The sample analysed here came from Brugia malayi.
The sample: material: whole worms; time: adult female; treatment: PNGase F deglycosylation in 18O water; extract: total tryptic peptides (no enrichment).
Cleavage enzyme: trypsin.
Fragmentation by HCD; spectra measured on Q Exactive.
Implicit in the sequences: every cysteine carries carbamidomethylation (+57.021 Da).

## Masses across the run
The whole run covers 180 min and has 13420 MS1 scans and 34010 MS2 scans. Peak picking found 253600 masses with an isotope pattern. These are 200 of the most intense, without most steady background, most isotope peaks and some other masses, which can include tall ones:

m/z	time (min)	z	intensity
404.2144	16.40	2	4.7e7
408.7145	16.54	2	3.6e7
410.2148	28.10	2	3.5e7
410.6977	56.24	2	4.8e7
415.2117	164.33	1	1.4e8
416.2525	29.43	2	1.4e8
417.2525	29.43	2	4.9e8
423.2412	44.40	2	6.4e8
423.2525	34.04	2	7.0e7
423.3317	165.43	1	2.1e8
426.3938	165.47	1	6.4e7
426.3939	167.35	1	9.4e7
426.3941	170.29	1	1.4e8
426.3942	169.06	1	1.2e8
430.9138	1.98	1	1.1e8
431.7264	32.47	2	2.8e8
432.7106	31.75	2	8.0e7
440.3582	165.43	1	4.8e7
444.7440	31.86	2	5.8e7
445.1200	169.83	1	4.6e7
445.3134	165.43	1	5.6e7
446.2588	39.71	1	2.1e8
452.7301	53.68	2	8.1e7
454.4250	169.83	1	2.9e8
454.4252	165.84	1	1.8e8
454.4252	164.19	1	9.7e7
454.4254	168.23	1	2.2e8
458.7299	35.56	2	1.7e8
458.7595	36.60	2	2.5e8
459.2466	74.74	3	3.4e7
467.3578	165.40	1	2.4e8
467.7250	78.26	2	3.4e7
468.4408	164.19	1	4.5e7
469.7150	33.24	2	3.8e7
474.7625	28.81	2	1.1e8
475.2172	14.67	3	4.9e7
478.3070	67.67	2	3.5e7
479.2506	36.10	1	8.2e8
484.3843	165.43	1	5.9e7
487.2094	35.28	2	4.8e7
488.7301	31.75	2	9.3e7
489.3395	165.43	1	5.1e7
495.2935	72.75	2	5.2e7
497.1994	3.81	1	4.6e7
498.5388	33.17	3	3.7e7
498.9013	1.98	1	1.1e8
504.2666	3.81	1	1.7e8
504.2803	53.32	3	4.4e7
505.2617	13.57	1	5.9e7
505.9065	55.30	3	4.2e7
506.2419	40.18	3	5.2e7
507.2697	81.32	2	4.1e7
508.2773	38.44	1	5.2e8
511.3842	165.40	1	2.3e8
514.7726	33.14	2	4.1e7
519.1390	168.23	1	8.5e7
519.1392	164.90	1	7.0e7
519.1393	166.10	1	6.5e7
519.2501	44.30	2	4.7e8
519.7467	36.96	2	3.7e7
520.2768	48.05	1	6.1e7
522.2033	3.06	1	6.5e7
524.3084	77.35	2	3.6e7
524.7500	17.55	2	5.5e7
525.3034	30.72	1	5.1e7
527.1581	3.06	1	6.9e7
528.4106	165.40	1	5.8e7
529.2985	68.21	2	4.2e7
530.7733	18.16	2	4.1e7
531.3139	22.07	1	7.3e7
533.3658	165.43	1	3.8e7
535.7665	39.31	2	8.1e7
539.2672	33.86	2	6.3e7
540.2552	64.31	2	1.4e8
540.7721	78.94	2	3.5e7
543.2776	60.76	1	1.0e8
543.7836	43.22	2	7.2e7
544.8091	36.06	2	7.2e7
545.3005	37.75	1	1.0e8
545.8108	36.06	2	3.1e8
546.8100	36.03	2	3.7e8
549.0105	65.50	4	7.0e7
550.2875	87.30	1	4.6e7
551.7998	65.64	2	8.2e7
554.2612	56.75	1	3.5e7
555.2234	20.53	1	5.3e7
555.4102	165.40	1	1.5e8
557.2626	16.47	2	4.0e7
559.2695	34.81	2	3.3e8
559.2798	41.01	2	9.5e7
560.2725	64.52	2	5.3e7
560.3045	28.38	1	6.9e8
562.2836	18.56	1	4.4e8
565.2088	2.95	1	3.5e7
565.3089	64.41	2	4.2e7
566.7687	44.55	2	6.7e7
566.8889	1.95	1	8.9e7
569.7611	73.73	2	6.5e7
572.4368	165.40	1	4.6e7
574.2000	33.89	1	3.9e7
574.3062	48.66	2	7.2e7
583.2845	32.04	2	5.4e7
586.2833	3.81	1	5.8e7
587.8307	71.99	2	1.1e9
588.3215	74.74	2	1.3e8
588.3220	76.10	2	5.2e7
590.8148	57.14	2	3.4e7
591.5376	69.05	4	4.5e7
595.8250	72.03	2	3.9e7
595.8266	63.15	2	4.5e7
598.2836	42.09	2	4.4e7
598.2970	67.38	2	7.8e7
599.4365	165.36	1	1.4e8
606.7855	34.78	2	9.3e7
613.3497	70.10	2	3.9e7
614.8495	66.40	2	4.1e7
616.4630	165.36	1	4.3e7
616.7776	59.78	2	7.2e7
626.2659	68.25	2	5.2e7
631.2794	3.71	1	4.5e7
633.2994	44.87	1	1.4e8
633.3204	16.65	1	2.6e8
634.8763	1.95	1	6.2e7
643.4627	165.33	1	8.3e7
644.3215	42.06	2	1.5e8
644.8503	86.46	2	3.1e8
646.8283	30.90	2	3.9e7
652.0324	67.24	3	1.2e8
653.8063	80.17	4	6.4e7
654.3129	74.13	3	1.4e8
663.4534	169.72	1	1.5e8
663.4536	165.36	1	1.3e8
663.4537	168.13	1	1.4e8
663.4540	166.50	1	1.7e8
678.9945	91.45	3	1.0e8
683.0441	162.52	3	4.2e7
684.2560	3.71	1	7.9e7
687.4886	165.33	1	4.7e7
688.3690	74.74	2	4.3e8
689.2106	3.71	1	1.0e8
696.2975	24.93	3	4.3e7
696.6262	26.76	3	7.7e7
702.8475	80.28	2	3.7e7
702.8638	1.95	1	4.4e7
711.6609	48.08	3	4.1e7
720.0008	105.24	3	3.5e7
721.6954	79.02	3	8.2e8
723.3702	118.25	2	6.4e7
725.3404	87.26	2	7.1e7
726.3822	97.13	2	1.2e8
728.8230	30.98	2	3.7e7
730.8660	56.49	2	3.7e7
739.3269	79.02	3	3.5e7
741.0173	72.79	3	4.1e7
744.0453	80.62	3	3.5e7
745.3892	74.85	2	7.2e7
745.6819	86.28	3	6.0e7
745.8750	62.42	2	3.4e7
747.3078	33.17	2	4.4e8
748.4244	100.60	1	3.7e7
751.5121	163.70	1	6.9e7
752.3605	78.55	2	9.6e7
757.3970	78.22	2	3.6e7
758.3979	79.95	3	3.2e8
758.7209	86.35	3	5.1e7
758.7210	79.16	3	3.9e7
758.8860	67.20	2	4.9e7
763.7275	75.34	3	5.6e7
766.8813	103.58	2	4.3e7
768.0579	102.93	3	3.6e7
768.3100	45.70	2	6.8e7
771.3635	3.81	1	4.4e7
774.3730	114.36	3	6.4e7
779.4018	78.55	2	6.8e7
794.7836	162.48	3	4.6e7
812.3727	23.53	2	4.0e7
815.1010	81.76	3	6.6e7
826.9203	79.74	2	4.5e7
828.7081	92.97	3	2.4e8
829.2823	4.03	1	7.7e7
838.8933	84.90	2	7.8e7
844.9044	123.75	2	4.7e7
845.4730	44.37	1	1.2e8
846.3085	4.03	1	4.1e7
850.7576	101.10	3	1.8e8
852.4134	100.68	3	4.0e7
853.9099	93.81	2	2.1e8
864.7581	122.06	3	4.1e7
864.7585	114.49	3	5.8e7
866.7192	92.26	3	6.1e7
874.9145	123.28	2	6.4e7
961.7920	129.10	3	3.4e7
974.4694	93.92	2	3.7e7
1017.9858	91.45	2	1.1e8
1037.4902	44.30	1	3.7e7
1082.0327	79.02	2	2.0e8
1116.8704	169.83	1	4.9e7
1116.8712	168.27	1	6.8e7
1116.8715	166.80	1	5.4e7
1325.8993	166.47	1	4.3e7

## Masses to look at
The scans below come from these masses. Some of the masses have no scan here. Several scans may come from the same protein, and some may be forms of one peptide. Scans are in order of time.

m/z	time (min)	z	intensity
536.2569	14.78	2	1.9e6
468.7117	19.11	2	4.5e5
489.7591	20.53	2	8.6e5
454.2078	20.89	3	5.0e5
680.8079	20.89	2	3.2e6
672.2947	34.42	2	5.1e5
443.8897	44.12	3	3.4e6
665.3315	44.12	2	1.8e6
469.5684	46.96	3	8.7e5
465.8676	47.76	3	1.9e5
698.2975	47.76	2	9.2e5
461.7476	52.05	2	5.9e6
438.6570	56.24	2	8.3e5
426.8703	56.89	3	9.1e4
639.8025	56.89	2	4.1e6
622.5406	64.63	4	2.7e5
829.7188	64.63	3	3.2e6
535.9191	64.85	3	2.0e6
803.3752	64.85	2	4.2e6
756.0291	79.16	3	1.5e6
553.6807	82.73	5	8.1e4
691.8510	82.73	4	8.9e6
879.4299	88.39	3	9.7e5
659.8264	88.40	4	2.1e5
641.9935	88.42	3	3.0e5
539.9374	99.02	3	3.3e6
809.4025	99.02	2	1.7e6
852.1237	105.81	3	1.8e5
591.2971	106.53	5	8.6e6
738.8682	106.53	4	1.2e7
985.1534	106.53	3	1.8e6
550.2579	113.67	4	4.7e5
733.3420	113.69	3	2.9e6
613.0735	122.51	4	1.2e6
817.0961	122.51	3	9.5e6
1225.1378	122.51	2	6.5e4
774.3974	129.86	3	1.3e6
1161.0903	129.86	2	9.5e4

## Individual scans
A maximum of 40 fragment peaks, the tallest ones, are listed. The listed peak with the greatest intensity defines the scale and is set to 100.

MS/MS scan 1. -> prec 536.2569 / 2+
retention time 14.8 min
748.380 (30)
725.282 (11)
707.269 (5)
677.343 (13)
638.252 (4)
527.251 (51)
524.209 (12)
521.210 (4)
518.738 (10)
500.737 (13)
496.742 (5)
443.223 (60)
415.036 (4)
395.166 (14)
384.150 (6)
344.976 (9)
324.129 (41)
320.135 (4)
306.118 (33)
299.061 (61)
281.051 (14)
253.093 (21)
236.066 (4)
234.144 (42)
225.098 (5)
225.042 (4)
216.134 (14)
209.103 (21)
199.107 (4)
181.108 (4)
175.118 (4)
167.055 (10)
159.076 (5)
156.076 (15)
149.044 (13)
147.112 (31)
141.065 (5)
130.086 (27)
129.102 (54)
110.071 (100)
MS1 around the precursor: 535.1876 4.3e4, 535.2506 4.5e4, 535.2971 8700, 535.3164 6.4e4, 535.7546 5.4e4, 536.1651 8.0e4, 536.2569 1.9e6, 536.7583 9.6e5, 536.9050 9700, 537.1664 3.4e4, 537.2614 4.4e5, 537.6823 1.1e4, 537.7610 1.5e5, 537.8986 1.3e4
Matched peaks: 147.112: y1; 234.144: y2; 677.343: y6; 748.380: y7; 443.223: y8++; 500.737: y9++; 324.129: b3; 395.166: b4; 524.209: b5; 638.252: b6; 725.282: b7; 129.102: y1-H2O; 130.086: y1-NH3; 216.134: y2-H2O; 306.118: b3-H2O; 707.269: b7-H2O; 159.076: a2; 527.251: parent-H2O++; 181.108: internal HA-CO; 209.103: internal HA; 225.098: internal DH-CO; 253.093: internal DH; 110.071: immonium H
Assignment: ADHAENSLSK 0.99
Protein: BMA-UNC-54 (bma-unc-54.2, A0A0K0JD94)

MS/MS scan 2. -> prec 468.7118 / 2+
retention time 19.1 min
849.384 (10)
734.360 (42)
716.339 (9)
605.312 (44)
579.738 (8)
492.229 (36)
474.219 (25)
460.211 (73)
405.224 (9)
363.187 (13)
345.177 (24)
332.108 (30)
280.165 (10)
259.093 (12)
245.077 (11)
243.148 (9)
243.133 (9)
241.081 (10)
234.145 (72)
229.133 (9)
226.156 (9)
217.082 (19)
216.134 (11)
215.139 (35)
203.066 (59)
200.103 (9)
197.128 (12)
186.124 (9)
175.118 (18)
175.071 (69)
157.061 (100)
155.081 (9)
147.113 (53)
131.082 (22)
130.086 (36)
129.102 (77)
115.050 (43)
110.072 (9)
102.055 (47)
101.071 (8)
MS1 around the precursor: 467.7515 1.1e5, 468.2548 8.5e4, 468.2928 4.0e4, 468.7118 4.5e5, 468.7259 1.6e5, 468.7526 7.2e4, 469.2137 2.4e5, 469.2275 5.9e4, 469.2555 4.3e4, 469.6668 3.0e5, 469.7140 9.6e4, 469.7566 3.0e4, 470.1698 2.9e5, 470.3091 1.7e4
Matched peaks: 147.113: y1; 234.145: y2; 363.187: y3; 492.229: y4; 605.312: y5; 734.360: y6; 849.384: y7; 203.066: b2; 332.108: b3; 129.102: y1-H2O; 130.086: y1-NH3; 216.134: y2-H2O; 345.177: y3-H2O; 474.219: y4-H2O; 716.339: y6-H2O; 175.071: a2; 215.139: internal EL-CO; 217.082: internal ES; 241.081: internal EE-H2O; 243.133: internal EL; 245.077: internal DE; 259.093: internal EE; 102.055: immonium E
Assignment: SDELEESK 0.99
Protein: BMA-UNC-54 (bma-unc-54.2, A0A0K0JD94)

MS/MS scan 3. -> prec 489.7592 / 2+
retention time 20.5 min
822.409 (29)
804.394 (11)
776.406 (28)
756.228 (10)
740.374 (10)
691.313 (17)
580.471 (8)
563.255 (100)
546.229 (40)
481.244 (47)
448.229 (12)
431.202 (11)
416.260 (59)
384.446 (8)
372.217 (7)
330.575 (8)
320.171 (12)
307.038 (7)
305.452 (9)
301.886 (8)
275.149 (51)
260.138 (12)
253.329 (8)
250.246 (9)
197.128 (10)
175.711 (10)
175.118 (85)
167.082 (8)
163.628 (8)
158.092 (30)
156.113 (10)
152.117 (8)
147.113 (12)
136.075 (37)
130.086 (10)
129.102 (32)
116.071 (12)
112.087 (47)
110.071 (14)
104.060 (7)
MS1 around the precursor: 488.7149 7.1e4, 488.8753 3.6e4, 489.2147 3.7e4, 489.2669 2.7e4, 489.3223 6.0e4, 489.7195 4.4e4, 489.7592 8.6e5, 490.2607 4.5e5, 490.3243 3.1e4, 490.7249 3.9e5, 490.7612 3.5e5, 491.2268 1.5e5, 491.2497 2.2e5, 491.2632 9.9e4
Matched peaks: 175.118: y1; 416.260: y3; 822.409: y6; 320.171: b2; 448.229: b3; 563.255: b4; 691.313: b5; 804.394: b6; 158.092: y1-NH3; 431.202: b3-NH3; 546.229: b4-NH3; 776.406: a6; 481.244: parent-NH3++; 112.087: immonium R-NH3; 136.075: immonium Y
Assignment: RYQDQIR 0.99
Protein: BMA-UNC-54 (bma-unc-54.2, A0A0K0JD94)

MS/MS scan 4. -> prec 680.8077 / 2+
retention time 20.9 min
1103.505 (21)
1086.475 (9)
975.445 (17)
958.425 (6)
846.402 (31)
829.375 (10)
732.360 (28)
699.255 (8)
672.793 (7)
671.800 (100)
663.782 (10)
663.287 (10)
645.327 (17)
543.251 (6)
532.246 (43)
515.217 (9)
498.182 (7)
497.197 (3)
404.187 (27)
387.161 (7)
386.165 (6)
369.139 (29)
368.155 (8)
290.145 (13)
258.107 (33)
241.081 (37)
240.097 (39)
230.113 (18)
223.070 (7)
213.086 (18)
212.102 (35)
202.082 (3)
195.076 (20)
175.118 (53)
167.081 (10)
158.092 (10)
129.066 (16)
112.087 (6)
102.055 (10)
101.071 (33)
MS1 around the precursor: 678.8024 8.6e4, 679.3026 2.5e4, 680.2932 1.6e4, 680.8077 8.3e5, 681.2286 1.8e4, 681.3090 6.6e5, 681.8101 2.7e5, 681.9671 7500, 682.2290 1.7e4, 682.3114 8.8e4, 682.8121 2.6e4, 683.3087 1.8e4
Matched peaks: 175.118: y1; 290.145: y2; 404.187: y3; 532.246: y4; 645.327: y5; 732.360: y6; 846.402: y7; 975.445: y8; 1103.505: y9; 258.107: b2; 386.165: b3; 158.092: y1-NH3; 387.161: y3-NH3; 958.425: y8-NH3; 1086.475: y9-NH3; 543.251: y9-H2O++; 240.097: b2-H2O; 241.081: b2-NH3; 368.155: b3-H2O; 369.139: b3-NH3; 497.197: b4-H2O; 498.182: b4-NH3; 699.255: b6-NH3; 101.071: a1; 230.113: a2; 671.800: parent-H2O++; 202.082: internal NS; 102.055: immonium E; 112.087: immonium R-NH3
Assignment: QEQENSLQNDR 0.99
Protein: BMA-UNC-54 (bma-unc-54.2, A0A0K0JD94)

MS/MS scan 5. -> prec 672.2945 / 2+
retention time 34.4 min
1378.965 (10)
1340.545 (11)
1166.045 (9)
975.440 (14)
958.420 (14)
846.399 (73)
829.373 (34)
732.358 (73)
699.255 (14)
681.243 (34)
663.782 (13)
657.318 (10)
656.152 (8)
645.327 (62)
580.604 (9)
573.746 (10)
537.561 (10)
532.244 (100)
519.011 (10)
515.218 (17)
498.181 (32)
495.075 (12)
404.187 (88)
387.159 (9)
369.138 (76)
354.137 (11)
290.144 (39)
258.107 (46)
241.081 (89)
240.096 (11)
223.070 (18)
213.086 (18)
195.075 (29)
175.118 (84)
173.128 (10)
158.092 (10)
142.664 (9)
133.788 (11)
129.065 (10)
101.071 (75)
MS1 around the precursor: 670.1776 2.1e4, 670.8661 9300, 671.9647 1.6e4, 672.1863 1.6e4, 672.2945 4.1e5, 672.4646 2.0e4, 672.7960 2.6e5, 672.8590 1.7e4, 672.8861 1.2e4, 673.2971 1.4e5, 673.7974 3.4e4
Against scan 4, this peptide measures about 17.03 Da lighter. Recurring here: scan 4's y1, y2, y3, y4, y5, y6, y7 and y8. Shifted by that mass: scan 4's b2 to 241.081, b3 to 369.138.
Matched peaks: 175.118: y1; 290.144: y2; 404.187: y3; 532.244: y4; 645.327: y5; 732.358: y6; 846.399: y7; 975.440: y8; 241.081: b2; 369.138: b3; 498.181: b4; 699.255: b6; 158.092: y1-NH3; 387.159: y3-NH3; 515.218: y4-NH3; 829.373: y7-NH3; 958.420: y8-NH3; 223.070: b2-H2O; 681.243: b6-H2O; 213.086: a2; 663.782: parent-NH3++; 240.096: internal EQ-H2O; 258.107: internal EQ; 101.071: immonium Q
Assignment: (pyro)-QEQENSLQNDR 0.99
Protein: BMA-UNC-54 (bma-unc-54.2, A0A0K0JD94)

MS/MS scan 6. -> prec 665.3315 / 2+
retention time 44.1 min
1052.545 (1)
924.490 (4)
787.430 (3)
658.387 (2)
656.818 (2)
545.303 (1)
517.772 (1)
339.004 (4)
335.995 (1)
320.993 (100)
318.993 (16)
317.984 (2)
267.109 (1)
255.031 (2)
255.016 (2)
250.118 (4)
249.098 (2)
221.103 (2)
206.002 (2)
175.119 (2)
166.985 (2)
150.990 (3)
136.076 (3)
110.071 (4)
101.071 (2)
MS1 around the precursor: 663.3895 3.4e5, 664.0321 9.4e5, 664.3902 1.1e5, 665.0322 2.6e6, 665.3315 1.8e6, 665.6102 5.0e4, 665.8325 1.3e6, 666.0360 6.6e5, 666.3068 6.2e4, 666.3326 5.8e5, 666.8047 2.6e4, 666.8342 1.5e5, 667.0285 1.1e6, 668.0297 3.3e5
Matched peaks: 175.119: y1; 545.303: y4; 658.387: y5; 787.430: y6; 924.490: y7; 1052.545: y8; 517.772: y8-H2O++; 250.118: a2; 656.818: parent-NH3++; 101.071: immonium Q; 110.071: immonium H; 136.076: immonium Y
Assignment: NYQHEIEQIR 0.99
Protein: BMA-UNC-54 (bma-unc-54.2, A0A0K0JD94)

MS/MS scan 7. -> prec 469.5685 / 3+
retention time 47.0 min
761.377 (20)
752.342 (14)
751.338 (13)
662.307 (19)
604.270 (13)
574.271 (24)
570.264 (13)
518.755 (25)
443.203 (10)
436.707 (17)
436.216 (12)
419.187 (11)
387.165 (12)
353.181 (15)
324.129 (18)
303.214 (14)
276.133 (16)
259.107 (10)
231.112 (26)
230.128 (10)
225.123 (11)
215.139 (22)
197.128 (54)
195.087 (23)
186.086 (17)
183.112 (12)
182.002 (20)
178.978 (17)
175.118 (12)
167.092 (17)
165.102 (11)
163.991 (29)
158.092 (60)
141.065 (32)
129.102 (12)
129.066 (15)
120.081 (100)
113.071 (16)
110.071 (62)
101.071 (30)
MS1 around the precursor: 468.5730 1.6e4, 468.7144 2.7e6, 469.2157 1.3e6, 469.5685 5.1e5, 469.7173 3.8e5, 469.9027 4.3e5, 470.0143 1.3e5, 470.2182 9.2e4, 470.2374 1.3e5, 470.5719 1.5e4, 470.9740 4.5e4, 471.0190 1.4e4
Matched peaks: 303.214: y2; 662.307: y5; 761.377: y6; 518.755: y8++; 129.102: y1-H2O; 436.216: y7-H2O++; 436.707: y7-NH3++; 574.271: y9-NH3++; 225.123: b2-H2O; 353.181: b3-H2O; 215.139: a2; 101.071: immonium Q; 120.081: immonium F
Assignment: ELQFQVDEDRK 0.90
Protein: BMA-UNC-54 (bma-unc-54.2, A0A0K0JD94)

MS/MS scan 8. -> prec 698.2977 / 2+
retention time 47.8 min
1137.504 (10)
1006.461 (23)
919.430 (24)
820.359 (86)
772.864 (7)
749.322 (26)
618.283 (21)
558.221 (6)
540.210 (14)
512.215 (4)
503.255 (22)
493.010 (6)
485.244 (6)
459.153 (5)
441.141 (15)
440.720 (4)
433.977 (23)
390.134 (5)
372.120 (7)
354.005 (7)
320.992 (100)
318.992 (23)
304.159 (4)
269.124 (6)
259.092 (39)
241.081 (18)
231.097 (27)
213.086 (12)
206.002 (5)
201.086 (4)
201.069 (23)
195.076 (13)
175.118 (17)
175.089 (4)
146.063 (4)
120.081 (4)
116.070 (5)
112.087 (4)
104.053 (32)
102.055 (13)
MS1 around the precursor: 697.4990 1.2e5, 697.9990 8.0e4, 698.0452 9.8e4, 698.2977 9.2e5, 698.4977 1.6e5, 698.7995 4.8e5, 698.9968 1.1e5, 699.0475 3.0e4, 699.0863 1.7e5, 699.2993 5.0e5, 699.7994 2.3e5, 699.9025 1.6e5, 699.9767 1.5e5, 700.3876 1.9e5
Matched peaks: 175.118: y1; 304.159: y2; 503.255: y4; 618.283: y5; 749.322: y6; 820.359: y7; 919.430: y8; 1006.461: y9; 1137.504: y10; 259.092: b2; 390.134: b3; 485.244: y4-H2O; 241.081: b2-H2O; 372.120: b3-H2O; 459.153: b4-H2O; 558.221: b5-H2O; 102.055: a1; 231.097: a2; 201.086: internal AE; 104.053: immonium M; 112.087: immonium R-NH3
Assignment: EEMSVAMDQAER 0.99
Protein: BMA-UNC-54 (bma-unc-54.2, A0A0K0JD94)

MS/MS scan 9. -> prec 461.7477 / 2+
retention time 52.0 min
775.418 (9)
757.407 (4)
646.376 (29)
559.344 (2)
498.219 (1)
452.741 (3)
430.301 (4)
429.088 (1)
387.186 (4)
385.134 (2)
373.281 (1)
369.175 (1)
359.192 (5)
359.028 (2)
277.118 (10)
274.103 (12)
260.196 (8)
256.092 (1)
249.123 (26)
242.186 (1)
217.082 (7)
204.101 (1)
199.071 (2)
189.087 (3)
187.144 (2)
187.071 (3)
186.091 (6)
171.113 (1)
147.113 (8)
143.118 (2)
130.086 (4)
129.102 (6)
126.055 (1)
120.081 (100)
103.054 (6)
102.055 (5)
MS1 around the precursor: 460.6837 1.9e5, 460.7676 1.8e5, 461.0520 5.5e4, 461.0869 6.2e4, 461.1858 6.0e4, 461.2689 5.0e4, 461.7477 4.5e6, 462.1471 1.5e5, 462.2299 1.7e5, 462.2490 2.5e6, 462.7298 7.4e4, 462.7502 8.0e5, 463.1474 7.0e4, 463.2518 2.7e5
Matched peaks: 147.113: y1; 260.196: y2; 373.281: y3; 430.301: y4; 559.344: y5; 646.376: y6; 775.418: y7; 277.118: b2; 129.102: y1-H2O; 130.086: y1-NH3; 242.186: y2-H2O; 757.407: y7-H2O; 249.123: a2; 452.741: parent-H2O++; 143.118: internal GL-CO; 171.113: internal GL; 187.071: internal EG; 189.087: internal ES-CO; 199.071: internal ES-H2O; 217.082: internal ES; 256.092: internal SEG-H2O; 274.103: internal SEG; 387.186: internal SEGL; 102.055: immonium E; 120.081: immonium F
Assignment: FESEGLLK 0.99
Protein: BMA-UNC-54 (bma-unc-54.2, A0A0K0JD94)

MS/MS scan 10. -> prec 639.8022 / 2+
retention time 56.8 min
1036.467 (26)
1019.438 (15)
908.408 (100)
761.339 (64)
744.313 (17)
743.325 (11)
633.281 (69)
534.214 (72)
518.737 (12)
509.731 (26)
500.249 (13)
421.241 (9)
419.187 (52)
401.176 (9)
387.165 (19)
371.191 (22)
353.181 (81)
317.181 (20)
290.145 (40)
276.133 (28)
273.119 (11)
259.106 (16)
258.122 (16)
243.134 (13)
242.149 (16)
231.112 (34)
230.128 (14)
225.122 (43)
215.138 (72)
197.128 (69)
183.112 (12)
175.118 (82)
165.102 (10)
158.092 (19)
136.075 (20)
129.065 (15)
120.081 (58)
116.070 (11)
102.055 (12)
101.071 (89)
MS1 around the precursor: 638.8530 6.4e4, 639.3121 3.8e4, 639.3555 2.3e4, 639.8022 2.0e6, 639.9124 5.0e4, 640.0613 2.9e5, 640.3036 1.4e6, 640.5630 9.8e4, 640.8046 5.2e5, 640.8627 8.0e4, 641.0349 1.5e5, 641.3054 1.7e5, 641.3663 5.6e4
Compared with scan 7, the neutral mass is about 128.09 Da lighter. Moved by the same mass: that scan's y2 to 175.118 (y1 here), y5 to 534.214 (y4 here), y6 to 633.281 (y5 here).
Matched peaks: 175.118: y1; 290.145: y2; 419.187: y3; 534.214: y4; 633.281: y5; 761.339: y6; 908.408: y7; 1036.467: y8; 518.737: y8++; 243.134: b2; 371.191: b3; 158.092: y1-NH3; 273.119: y2-NH3; 401.176: y3-H2O; 743.325: y6-H2O; 744.313: y6-NH3; 1019.438: y8-NH3; 509.731: y8-H2O++; 225.122: b2-H2O; 353.181: b3-H2O; 500.249: b4-H2O; 102.055: a1; 215.138: a2; 242.149: internal LQ; 276.133: internal QF; 101.071: immonium Q; 120.081: immonium F
Assignment: ELQFQVDEDR 0.99
Protein: BMA-UNC-54 (bma-unc-54.2, A0A0K0JD94)

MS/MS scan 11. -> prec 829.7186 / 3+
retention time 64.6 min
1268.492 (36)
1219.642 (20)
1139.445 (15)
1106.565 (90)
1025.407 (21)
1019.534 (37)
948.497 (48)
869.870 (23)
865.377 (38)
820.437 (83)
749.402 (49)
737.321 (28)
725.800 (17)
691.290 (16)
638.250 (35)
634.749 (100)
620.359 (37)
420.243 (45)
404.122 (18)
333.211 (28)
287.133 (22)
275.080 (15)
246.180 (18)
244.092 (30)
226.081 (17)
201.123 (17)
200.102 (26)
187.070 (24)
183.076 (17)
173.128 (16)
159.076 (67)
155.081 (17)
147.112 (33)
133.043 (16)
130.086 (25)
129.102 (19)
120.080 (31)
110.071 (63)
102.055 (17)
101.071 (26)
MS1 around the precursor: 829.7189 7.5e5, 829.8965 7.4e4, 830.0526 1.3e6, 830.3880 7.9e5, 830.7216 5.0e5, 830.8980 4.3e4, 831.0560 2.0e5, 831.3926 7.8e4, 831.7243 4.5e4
Matched peaks: 147.112: y1; 246.180: y2; 333.211: y3; 420.243: y4; 620.359: y6; 749.402: y7; 820.437: y8; 948.497: y9; 1019.534: y10; 1106.565: y11; 1219.642: y12; 187.070: b2; 638.250: b6; 737.321: b7; 865.377: b8; 1025.407: b9; 1139.445: b10; 1268.492: b11; 634.749: b11++; 691.290: b12++; 869.870: b16++; 129.102: y1-H2O; 130.086: y1-NH3; 725.800: b13-H2O++; 159.076: a2; 173.128: internal LS-CO; 200.102: internal AQ; 201.123: internal LS; 226.081: internal NE-H2O; 244.092: internal NE; 275.080: internal CN; 287.133: internal SAQ; 404.122: internal CNE; 101.071: immonium Q; 102.055: immonium E; 110.071: immonium H; 133.043: immonium C(cam)
Assignment: DANEAHVQCNELSAQAESLSSVK 0.99
Protein: BMA-UNC-54 (bma-unc-54.2, A0A0K0JD94)

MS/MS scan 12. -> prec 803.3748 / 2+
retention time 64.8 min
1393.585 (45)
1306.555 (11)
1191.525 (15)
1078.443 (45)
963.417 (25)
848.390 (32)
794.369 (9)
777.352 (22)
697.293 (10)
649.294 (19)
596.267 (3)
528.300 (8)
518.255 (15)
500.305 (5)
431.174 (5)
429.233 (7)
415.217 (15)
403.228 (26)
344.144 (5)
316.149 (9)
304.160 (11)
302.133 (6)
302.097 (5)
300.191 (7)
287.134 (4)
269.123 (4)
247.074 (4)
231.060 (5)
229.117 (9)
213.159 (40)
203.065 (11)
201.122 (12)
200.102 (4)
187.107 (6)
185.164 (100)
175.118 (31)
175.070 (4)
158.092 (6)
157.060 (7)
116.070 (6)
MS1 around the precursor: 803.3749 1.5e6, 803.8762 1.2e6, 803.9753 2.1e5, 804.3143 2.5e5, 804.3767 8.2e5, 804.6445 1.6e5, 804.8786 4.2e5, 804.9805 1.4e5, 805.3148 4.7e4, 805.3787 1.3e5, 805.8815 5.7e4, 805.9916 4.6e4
Matched peaks: 175.118: y1; 304.160: y2; 403.228: y3; 518.255: y4; 649.294: y5; 777.352: y6; 848.390: y7; 963.417: y8; 1078.443: y9; 1191.525: y10; 596.267: y10++; 1306.555: y11; 1393.585: y12; 697.293: y12++; 213.159: b2; 300.191: b3; 415.217: b4; 528.300: b5; 158.092: y1-NH3; 287.134: y2-NH3; 185.164: a2; 500.305: a5; 794.369: parent-H2O++; 175.070: internal SD-CO; 187.107: internal VS; 200.102: internal AQ; 201.122: internal DL-CO; 203.065: internal SD; 229.117: internal DL; 231.060: internal DD; 247.074: internal MD; 302.097: internal DDA; 302.133: internal VSD; 316.149: internal SDL; 344.144: internal DLD; 431.174: internal SDLD
Assignment: LVSDLDDAQMDVER 0.99
Protein: BMA-UNC-54 (bma-unc-54.2, A0A0K0JD94)

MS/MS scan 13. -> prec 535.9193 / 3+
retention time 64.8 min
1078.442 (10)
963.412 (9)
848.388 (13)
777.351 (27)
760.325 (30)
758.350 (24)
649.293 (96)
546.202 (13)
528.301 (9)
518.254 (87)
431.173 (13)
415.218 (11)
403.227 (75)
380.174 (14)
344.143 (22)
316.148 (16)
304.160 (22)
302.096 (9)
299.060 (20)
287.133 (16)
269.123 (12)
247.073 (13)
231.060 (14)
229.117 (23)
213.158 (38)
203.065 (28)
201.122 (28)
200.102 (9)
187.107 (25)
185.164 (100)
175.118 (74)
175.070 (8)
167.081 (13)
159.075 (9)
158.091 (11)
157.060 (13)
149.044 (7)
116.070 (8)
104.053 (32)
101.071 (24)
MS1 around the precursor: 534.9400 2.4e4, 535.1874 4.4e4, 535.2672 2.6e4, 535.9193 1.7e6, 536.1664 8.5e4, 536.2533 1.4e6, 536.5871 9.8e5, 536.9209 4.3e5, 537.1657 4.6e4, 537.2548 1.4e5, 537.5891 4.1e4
Same neutral mass as scan 12, at another charge and at about the same time. Recurring here: that scan's y2, y3, y4, y5, y6, y7, y8 and y9.
Matched peaks: 175.118: y1; 304.160: y2; 403.227: y3; 518.254: y4; 649.293: y5; 777.351: y6; 848.388: y7; 963.412: y8; 1078.442: y9; 213.158: b2; 415.218: b4; 528.301: b5; 758.350: b7; 158.091: y1-NH3; 287.133: y2-NH3; 316.148: y5-H2O++; 760.325: y6-NH3; 380.174: y6-H2O++; 185.164: a2; 175.070: internal SD-CO; 187.107: internal VS; 200.102: internal AQ; 201.122: internal DL-CO; 203.065: internal SD; 229.117: internal DL; 231.060: internal DD; 247.073: internal MD; 302.096: internal DDA; 344.143: internal DLD; 431.173: internal SDLD; 101.071: immonium Q; 104.053: immonium M
Assignment: LVSDLDDAQMDVER 0.99
Protein: BMA-UNC-54 (bma-unc-54.2, A0A0K0JD94)

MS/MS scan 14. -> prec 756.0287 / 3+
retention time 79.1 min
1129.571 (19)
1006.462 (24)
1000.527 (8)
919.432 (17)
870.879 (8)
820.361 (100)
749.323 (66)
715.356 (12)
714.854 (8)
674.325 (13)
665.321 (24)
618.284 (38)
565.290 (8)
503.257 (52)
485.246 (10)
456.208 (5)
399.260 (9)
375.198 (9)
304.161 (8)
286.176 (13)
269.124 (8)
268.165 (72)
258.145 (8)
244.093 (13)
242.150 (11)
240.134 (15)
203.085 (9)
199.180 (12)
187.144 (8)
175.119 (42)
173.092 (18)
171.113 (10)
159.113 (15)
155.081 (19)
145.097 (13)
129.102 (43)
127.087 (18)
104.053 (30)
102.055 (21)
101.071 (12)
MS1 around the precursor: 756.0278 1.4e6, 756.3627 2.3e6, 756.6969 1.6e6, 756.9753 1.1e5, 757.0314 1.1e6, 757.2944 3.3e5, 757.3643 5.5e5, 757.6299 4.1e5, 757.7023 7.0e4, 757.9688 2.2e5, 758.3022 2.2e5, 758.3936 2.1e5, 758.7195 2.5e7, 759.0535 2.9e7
Against scan 8, the neutral mass is about 870.48 Da heavier. Recurring here: that scan's y1, y2, y4, y5, y6, y7, y8 and y9. Shifted by that mass: that scan's b2 to 1129.571 (b10 here).
Matched peaks: 175.119: y1; 304.161: y2; 375.198: y3; 503.257: y4; 618.284: y5; 749.323: y6; 820.361: y7; 919.432: y8; 1006.462: y9; 173.092: b2; 286.176: b3; 399.260: b4; 1000.527: b9; 1129.571: b10; 565.290: b10++; 674.325: b12++; 485.246: y4-H2O; 155.081: b2-H2O; 268.165: b3-H2O; 665.321: b12-H2O++; 714.854: b13-H2O++; 145.097: a2; 171.113: internal VA; 203.085: internal AM; 240.134: internal EK-H2O; 242.150: internal LQ; 244.093: internal DQ; 258.145: internal EK; 101.071: immonium Q; 102.055: immonium E; 104.053: immonium M; 715.356: b13-H2O++ isotope
Assignment: ATLLQSEKEEMSVAMDQAER 0.99
Protein: BMA-UNC-54 (bma-unc-54.2, A0A0K0JD94)

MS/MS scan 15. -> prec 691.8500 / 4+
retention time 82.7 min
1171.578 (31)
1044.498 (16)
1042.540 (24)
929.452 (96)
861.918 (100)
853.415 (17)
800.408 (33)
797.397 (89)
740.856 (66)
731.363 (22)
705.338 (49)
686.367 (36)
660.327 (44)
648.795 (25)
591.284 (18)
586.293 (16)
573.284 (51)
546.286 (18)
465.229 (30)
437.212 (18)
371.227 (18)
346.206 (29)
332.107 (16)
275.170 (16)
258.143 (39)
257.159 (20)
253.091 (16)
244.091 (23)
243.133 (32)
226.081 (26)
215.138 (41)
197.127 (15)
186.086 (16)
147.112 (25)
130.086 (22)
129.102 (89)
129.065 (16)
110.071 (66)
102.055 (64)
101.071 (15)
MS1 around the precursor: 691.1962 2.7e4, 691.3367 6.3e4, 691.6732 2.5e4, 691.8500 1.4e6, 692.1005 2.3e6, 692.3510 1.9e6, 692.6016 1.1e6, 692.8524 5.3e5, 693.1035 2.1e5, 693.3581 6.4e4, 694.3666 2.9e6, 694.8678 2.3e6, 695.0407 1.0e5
Matched peaks: 147.112: y1; 275.170: y2; 346.206: y3; 546.286: y5; 660.327: y6; 731.363: y7; 1044.498: y10; 591.284: y11++; 648.795: y12++; 705.338: y13++; 740.856: y14++; 797.397: y15++; 861.918: y16++; 371.227: b3; 573.284: b5; 686.367: b6; 800.408: b7; 929.452: b8; 465.229: b8++; 1042.540: b9; 1171.578: b10; 586.293: b10++; 129.102: y1-H2O; 130.086: y1-NH3; 257.159: y2-H2O; 258.143: y2-NH3; 186.086: internal AN; 215.138: internal LE-CO; 226.081: internal NE-H2O; 243.133: internal LE; 244.091: internal NE; 253.091: internal DH; 332.107: internal ESD; 437.212: internal ALDH; 101.071: immonium Q; 102.055: immonium E; 110.071: immonium H
Assignment: KLESDINELEIALDHANQANAEAQK 0.99
Protein: BMA-UNC-54 (bma-unc-54.2, A0A0K0JD94)

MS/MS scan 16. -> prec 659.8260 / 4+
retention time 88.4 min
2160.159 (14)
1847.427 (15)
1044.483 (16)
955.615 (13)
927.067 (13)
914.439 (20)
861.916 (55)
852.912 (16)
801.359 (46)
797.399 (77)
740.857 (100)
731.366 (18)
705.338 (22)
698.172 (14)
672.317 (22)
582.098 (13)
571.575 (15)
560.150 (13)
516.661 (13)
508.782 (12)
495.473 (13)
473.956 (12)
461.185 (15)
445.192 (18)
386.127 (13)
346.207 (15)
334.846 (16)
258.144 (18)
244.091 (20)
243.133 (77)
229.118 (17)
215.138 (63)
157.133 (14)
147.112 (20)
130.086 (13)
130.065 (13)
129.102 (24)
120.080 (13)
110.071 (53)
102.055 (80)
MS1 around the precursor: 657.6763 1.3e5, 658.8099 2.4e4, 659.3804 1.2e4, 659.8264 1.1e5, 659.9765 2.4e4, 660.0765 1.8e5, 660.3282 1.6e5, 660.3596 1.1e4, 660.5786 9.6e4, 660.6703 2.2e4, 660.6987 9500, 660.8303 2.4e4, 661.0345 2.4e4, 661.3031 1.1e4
Against scan 15, this peptide measures about 128.10 Da lighter. Shared peaks include that scan's y1, y3, y7, y13++, y14++, y15++ and y16++. Shifted by that mass: scan 15's b3 to 243.133 (b2 here), b5 to 445.192 (b4 here), b7 to 672.317 (b6 here), b8 to 801.359 (b7 here), b9 to 914.439 (b8 here).
Matched peaks: 147.112: y1; 346.207: y3; 731.366: y7; 705.338: y13++; 740.857: y14++; 797.399: y15++; 861.916: y16++; 243.133: b2; 445.192: b4; 672.317: b6; 801.359: b7; 914.439: b8; 129.102: y1-H2O; 130.086: y1-NH3; 258.144: y2-NH3; 852.912: y16-H2O++; 215.138: a2; 229.118: internal DI; 244.091: internal NE; 102.055: immonium E; 110.071: immonium H
Assignment: LESDINELEIALDHANQANAEAQK 0.90
Protein: BMA-UNC-54 (bma-unc-54.2, A0A0K0JD94)

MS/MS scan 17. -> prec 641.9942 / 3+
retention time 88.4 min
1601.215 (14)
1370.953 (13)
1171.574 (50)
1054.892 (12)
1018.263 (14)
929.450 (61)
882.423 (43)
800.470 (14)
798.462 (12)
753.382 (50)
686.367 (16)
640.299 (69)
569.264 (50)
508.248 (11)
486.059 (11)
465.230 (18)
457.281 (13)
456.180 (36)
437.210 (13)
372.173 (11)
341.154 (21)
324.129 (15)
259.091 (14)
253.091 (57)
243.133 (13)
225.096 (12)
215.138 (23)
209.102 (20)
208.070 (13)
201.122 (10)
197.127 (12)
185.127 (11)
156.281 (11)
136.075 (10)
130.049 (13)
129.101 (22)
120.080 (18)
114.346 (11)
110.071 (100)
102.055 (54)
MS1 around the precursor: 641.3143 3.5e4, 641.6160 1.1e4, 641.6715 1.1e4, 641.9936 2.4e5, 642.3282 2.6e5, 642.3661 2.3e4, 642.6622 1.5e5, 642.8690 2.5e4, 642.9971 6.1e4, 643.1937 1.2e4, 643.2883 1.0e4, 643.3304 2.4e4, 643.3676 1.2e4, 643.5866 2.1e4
Relative to scan 15, the neutral mass is about 840.41 Da lighter. Shared peaks include that scan's b6, b8, b8++ and b10.
Matched peaks: 341.154: y3; 456.180: y4; 569.264: y5; 640.299: y6; 753.382: y7; 882.423: y8; 686.367: b6; 929.450: b8; 465.230: b8++; 1171.574: b10; 324.129: y3-NH3; 185.127: internal IA; 209.102: internal HA; 215.138: internal LE-CO; 225.096: internal DH-CO; 243.133: internal LE; 253.091: internal DH; 372.173: internal ELE; 437.210: internal ALDH; 102.055: immonium E; 110.071: immonium H
Assignment: KLESDINELEIALDHAN 0.99
Protein: BMA-UNC-54 (bma-unc-54.2, A0A0K0JD94)

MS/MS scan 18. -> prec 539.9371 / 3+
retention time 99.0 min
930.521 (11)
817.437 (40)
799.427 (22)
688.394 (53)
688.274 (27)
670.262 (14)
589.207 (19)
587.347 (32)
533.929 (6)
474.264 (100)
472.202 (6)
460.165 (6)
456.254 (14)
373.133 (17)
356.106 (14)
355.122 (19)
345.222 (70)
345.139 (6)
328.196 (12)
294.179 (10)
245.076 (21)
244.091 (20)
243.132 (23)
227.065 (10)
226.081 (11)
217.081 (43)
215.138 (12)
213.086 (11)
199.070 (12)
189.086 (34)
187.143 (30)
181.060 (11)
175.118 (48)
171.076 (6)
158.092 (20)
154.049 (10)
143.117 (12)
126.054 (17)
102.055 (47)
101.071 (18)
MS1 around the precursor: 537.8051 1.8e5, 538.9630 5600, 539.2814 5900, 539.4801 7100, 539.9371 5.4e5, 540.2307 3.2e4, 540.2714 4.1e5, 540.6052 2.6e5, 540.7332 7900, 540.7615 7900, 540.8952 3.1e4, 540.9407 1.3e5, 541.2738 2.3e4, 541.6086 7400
Matched peaks: 175.118: y1; 345.222: y3; 474.264: y4; 587.347: y5; 294.179: y5++; 688.394: y6; 817.437: y7; 930.521: y8; 217.081: b2; 345.139: b3; 460.165: b4; 589.207: b5; 688.274: b6; 158.092: y1-NH3; 328.196: y3-NH3; 456.254: y4-H2O; 799.427: y7-H2O; 199.070: b2-H2O; 670.262: b6-H2O; 189.086: a2; 533.929: parent-H2O+++; 187.143: internal TI-CO; 215.138: internal TI; 227.065: internal DE-H2O; 243.132: internal LE; 244.091: internal QD; 245.076: internal DE; 355.122: internal EQD-H2O; 373.133: internal EQD; 472.202: internal QDEV; 101.071: immonium Q; 102.055: immonium E
Assignment: SEQDEVLETIEGLR 0.99
Protein: BMA-UNC-54 (bma-unc-54.2, A0A0K0JD94)

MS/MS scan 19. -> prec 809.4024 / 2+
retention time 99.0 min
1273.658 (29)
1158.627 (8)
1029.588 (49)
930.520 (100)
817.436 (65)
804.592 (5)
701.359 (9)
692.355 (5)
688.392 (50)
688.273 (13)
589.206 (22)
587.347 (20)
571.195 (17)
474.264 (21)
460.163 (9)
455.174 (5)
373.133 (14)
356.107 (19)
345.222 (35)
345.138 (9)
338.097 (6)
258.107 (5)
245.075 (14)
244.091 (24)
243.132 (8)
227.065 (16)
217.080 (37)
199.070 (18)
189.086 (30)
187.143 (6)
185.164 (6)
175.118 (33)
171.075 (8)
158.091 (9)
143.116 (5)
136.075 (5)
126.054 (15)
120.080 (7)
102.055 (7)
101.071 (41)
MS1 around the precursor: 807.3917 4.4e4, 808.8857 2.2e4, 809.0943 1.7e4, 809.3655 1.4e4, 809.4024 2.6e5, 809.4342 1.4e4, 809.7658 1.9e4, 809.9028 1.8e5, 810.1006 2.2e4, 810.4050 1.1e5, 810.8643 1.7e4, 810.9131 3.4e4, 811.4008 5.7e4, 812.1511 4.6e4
Same neutral mass as scan 18, in a different charge state and at about the same time. Shared peaks include that scan's b6, y1, y3, y4, y5, y6, y7 and y8.
Matched peaks: 175.118: y1; 345.222: y3; 474.264: y4; 587.347: y5; 688.392: y6; 817.436: y7; 930.520: y8; 1029.588: y9; 1158.627: y10; 1273.658: y11; 701.359: y12++; 217.080: b2; 345.138: b3; 460.163: b4; 589.206: b5; 688.273: b6; 158.091: y1-NH3; 692.355: y12-H2O++; 199.070: b2-H2O; 571.195: b5-H2O; 189.086: a2; 227.065: internal DE-H2O; 243.132: internal LE; 244.091: internal QD; 245.075: internal DE; 258.107: internal EQ; 373.133: internal EQD; 101.071: immonium Q; 102.055: immonium E
Assignment: SEQDEVLETIEGLR 0.99
Protein: BMA-UNC-54 (bma-unc-54.2, A0A0K0JD94)

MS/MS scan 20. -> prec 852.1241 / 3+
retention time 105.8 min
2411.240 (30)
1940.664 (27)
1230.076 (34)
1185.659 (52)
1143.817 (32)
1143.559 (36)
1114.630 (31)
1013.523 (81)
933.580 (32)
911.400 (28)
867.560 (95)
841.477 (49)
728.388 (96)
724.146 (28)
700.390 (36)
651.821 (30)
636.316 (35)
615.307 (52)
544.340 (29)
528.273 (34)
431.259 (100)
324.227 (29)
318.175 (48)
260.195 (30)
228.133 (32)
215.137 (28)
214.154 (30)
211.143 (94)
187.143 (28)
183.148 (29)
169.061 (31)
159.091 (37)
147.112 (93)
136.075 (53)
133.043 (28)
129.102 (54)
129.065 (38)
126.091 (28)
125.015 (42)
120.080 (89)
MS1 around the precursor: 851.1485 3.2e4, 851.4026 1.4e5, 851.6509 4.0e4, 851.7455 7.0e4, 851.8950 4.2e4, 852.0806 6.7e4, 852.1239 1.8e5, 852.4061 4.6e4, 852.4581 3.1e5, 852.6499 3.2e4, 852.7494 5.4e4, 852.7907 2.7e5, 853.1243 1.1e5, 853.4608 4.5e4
Matched peaks: 147.112: y1; 318.175: y3; 431.259: y4; 544.340: y5; 867.560: y8; 1114.630: y10; 1185.659: y11; 528.273: b4; 615.307: b5; 728.388: b6; 841.477: b7; 1013.523: b9; 129.102: y1-H2O; 183.148: internal PL-CO; 211.143: internal PL; 228.133: internal QV; 324.227: internal PLL; 133.043: immonium C(cam)
Assignment: RELESLLGDEQVASCPLLILGNK 0.99
Protein: small monomeric GTPase (Bma-sar-1, A0A1U7F0C2)

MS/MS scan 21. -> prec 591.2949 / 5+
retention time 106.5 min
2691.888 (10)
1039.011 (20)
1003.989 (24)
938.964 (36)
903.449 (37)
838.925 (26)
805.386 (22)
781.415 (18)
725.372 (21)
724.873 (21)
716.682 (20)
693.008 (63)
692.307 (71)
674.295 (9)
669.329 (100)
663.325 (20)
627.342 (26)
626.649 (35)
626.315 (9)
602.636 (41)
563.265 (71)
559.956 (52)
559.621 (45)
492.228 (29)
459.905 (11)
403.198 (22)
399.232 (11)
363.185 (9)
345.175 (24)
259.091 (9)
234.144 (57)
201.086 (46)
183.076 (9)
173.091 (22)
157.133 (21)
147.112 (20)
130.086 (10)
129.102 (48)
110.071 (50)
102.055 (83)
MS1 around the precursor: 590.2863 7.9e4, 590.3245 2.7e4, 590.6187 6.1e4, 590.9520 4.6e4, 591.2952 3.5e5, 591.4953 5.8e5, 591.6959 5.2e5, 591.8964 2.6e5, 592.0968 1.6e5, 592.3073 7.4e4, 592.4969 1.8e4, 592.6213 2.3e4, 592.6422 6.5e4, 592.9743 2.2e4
Matched peaks: 147.112: y1; 234.144: y2; 363.185: y3; 492.228: y4; 563.265: y5; 692.307: y6; 805.386: y7; 403.198: y7++; 399.232: b3; 627.342: b5; 459.905: b11+++; 724.873: b12++; 781.415: b13++; 838.925: b14++; 559.621: b14+++; 903.449: b15++; 602.636: b15+++; 938.964: b16++; 626.315: b16+++; 669.329: b17+++; 1039.011: b18++; 693.008: b18+++; 716.682: b19+++; 129.102: y1-H2O; 130.086: y1-NH3; 345.175: y3-H2O; 173.091: y3-H2O++; 674.295: y6-H2O; 183.076: internal EA-H2O; 201.086: internal EA; 259.091: internal EE; 102.055: immonium E; 110.071: immonium H; 559.956: b14+++ isotope; 725.372: b12++ isotope
Assignment: RLEVEKDELQHALDEAEAALEAEESK 0.99
Protein: BMA-UNC-54 (bma-unc-54.2, A0A0K0JD94)

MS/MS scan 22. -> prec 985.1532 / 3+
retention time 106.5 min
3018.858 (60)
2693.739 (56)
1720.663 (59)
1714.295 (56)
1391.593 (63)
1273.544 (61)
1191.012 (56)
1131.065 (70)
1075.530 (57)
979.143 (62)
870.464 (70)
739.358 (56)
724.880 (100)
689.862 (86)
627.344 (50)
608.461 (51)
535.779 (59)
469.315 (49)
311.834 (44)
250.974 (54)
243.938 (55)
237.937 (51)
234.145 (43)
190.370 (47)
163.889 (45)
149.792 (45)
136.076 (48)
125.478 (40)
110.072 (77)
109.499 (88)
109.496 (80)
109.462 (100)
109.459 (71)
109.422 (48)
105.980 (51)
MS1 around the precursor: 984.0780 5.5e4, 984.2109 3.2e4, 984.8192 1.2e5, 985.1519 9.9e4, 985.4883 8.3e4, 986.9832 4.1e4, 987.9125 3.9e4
Matched peaks: 234.145: y2; 1391.593: y13; 627.344: b5; 870.464: b7; 724.880: b12++; 1131.065: b20++; 979.143: parent-NH3+++; 110.072: immonium H
Assignment: RLEVEKDELQHALDEAEAALEAEESK via the M+1 peak 0.60
Protein: BMA-UNC-54 (bma-unc-54.2, A0A0K0JD94), if the peptide is right

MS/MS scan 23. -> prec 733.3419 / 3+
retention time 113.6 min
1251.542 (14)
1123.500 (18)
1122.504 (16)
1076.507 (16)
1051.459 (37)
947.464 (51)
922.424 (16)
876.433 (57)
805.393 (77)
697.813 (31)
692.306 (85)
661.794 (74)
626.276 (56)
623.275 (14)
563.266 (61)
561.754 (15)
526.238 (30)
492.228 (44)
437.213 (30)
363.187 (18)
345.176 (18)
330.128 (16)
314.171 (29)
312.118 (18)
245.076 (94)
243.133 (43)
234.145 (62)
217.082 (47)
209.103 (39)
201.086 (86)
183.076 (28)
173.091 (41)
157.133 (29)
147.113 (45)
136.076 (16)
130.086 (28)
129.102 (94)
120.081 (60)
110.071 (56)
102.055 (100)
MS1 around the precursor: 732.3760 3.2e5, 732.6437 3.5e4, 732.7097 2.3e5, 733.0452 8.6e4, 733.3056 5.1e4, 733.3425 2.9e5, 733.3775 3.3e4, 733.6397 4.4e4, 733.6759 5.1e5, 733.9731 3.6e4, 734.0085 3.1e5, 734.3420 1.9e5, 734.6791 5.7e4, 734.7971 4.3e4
Against scan 21, this peptide measures about 754.43 Da lighter. Shared peaks include that scan's y1, y2, y3, y4, y5, y6 and y7. Moved by the same mass, divided by the ion's charge: that scan's b15++ to 526.238 (b9++ here), b16++ to 561.754 (b10++ here), b18++ to 661.794 (b12++ here).
Matched peaks: 147.113: y1; 234.145: y2; 363.187: y3; 492.228: y4; 563.266: y5; 692.306: y6; 805.393: y7; 876.433: y8; 947.464: y9; 1076.507: y10; 245.076: b2; 623.275: b5; 922.424: b8; 1051.459: b9; 526.238: b9++; 1122.504: b10; 561.754: b10++; 1251.542: b11; 626.276: b11++; 661.794: b12++; 129.102: y1-H2O; 130.086: y1-NH3; 345.176: y3-H2O; 173.091: y3-H2O++; 217.082: a2; 183.076: internal EA-H2O; 201.086: internal EA; 209.103: internal HA; 243.133: internal EL; 312.118: internal EAE-H2O; 314.171: internal ALE; 330.128: internal EAE; 437.213: internal HALD; 102.055: immonium E; 110.071: immonium H; 1123.500: b10 isotope
Assignment: DELQHALDEAEAALEAEESK 0.99
Protein: BMA-UNC-54 (bma-unc-54.2, A0A0K0JD94)

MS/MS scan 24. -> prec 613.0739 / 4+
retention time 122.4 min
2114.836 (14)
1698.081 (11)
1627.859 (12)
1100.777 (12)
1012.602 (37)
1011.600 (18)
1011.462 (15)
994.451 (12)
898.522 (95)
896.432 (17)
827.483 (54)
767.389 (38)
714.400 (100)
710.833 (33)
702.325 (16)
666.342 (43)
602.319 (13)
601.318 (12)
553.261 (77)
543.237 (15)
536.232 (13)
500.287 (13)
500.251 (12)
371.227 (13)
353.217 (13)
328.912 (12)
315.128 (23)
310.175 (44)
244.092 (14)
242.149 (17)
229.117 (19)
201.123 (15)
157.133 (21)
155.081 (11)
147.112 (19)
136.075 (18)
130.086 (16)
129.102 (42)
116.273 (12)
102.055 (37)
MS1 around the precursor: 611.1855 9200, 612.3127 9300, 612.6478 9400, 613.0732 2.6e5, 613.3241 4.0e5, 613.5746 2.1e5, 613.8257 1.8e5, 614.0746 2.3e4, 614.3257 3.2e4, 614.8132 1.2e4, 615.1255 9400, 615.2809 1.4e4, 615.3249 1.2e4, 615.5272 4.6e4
Matched peaks: 147.112: y1; 310.175: y2; 553.261: y4; 666.342: y5; 767.389: y6; 896.432: y7; 1011.462: y8; 371.227: b3; 601.318: b5; 714.400: b6; 827.483: b7; 898.522: b8; 1011.600: b9; 129.102: y1-H2O; 130.086: y1-NH3; 536.232: y4-NH3; 710.833: y12-H2O++; 353.217: b3-H2O; 201.123: internal DL-CO; 229.117: internal DL; 242.149: internal IQ; 244.092: internal NE; 315.128: internal QAD; 102.055: immonium E; 136.075: immonium Y
Assignment: KLETELLAIQADLDETLNEYK 0.99
Protein: BMA-UNC-54 (bma-unc-54.2, A0A0K0JD94)

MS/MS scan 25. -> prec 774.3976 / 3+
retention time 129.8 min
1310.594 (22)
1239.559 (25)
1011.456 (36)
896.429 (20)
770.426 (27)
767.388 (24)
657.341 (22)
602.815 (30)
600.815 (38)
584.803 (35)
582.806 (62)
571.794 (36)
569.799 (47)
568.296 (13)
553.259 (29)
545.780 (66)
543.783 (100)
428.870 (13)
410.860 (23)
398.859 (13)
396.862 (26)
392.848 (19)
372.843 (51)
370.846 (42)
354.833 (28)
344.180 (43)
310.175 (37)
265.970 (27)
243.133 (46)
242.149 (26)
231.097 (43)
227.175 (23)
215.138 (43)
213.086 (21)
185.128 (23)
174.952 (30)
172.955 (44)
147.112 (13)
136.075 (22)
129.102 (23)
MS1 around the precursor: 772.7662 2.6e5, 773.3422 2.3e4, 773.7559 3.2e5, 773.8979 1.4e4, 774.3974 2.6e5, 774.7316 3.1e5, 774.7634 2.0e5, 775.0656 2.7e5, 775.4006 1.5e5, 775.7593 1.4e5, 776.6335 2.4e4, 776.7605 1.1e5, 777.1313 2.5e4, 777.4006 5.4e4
Relative to scan 24, the neutral mass is about 128.10 Da lighter. The peaks in common include that scan's y1, y2, y4, y6, y7 and y8. Moved by the same mass: that scan's b3 to 243.133 (b2 here), b8 to 770.426 (b7 here).
Matched peaks: 147.112: y1; 310.175: y2; 553.259: y4; 767.388: y6; 896.429: y7; 1011.456: y8; 1239.559: y10; 1310.594: y11; 243.133: b2; 344.180: b3; 770.426: b7; 129.102: y1-H2O; 568.296: b5-H2O; 215.138: a2; 136.075: immonium Y
Assignment: LETELLAIQADLDETLNEYK 0.98
Protein: BMA-UNC-54 (bma-unc-54.2, A0A0K0JD94)

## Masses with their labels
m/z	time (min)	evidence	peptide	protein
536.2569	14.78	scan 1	ADHAENSLSK	bma-unc-54.2
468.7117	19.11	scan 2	SDELEESK	bma-unc-54.2
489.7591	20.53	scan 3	RYQDQIR	bma-unc-54.2
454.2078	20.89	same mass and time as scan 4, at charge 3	QEQENSLQNDR	bma-unc-54.2
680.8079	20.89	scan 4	QEQENSLQNDR	bma-unc-54.2
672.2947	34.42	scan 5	(pyro)-QEQENSLQNDR	bma-unc-54.2
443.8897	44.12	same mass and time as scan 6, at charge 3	NYQHEIEQIR	bma-unc-54.2
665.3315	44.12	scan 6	NYQHEIEQIR	bma-unc-54.2
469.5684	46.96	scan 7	ELQFQVDEDRK	bma-unc-54.2
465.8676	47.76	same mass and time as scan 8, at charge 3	EEMSVAMDQAER	bma-unc-54.2
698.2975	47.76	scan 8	EEMSVAMDQAER	bma-unc-54.2
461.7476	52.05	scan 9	FESEGLLK	bma-unc-54.2
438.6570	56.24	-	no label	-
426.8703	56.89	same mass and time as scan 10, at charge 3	ELQFQVDEDR	bma-unc-54.2
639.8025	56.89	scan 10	ELQFQVDEDR	bma-unc-54.2
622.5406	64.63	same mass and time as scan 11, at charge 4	DANEAHVQCNELSAQAESLSSVK	bma-unc-54.2
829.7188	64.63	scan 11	DANEAHVQCNELSAQAESLSSVK	bma-unc-54.2
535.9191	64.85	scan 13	LVSDLDDAQMDVER	bma-unc-54.2
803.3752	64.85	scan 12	LVSDLDDAQMDVER	bma-unc-54.2
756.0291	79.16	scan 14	ATLLQSEKEEMSVAMDQAER	bma-unc-54.2
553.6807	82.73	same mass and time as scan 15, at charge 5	KLESDINELEIALDHANQANAEAQK	bma-unc-54.2
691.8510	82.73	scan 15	KLESDINELEIALDHANQANAEAQK	bma-unc-54.2
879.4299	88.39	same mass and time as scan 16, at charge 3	LESDINELEIALDHANQANAEAQK	bma-unc-54.2
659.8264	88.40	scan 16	LESDINELEIALDHANQANAEAQK	bma-unc-54.2
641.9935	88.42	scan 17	KLESDINELEIALDHAN	bma-unc-54.2
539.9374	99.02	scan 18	SEQDEVLETIEGLR	bma-unc-54.2
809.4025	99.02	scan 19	SEQDEVLETIEGLR	bma-unc-54.2
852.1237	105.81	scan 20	RELESLLGDEQVASCPLLILGNK	Bma-sar-1
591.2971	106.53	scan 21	RLEVEKDELQHALDEAEAALEAEESK	bma-unc-54.2
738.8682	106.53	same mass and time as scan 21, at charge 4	RLEVEKDELQHALDEAEAALEAEESK	bma-unc-54.2
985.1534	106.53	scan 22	RLEVEKDELQHALDEAEAALEAEESK via the M+1 peak (uncertain)	bma-unc-54.2, if the peptide is right
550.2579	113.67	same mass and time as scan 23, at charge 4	DELQHALDEAEAALEAEESK	bma-unc-54.2
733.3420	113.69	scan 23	DELQHALDEAEAALEAEESK	bma-unc-54.2
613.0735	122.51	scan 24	KLETELLAIQADLDETLNEYK	bma-unc-54.2
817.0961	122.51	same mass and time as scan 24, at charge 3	KLETELLAIQADLDETLNEYK	bma-unc-54.2
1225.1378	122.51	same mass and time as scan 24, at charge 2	KLETELLAIQADLDETLNEYK	bma-unc-54.2
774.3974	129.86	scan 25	LETELLAIQADLDETLNEYK	bma-unc-54.2
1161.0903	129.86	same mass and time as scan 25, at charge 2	LETELLAIQADLDETLNEYK	bma-unc-54.2

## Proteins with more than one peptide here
- Scans 1, 2, 3, 4, 5, 6, 7, 8, 9, 10, 11, 12, 13, 14, 15, 16, 17, 18, 19, 21, 23, 24 and 25: 20 peptides of BMA-UNC-54 (bma-unc-54.2, A0A0K0JD94). These scans cover residues 1342-1351, 1382-1397, 1428-1441, 1493-1506, 1539-1564, 1624-1648, 1652-1658, 1685-1704, 1712-1734, 1736-1756, 1778-1788, 1856-1866 and 1917-1926 of its 1957 residues. Scan 22 may belong here too.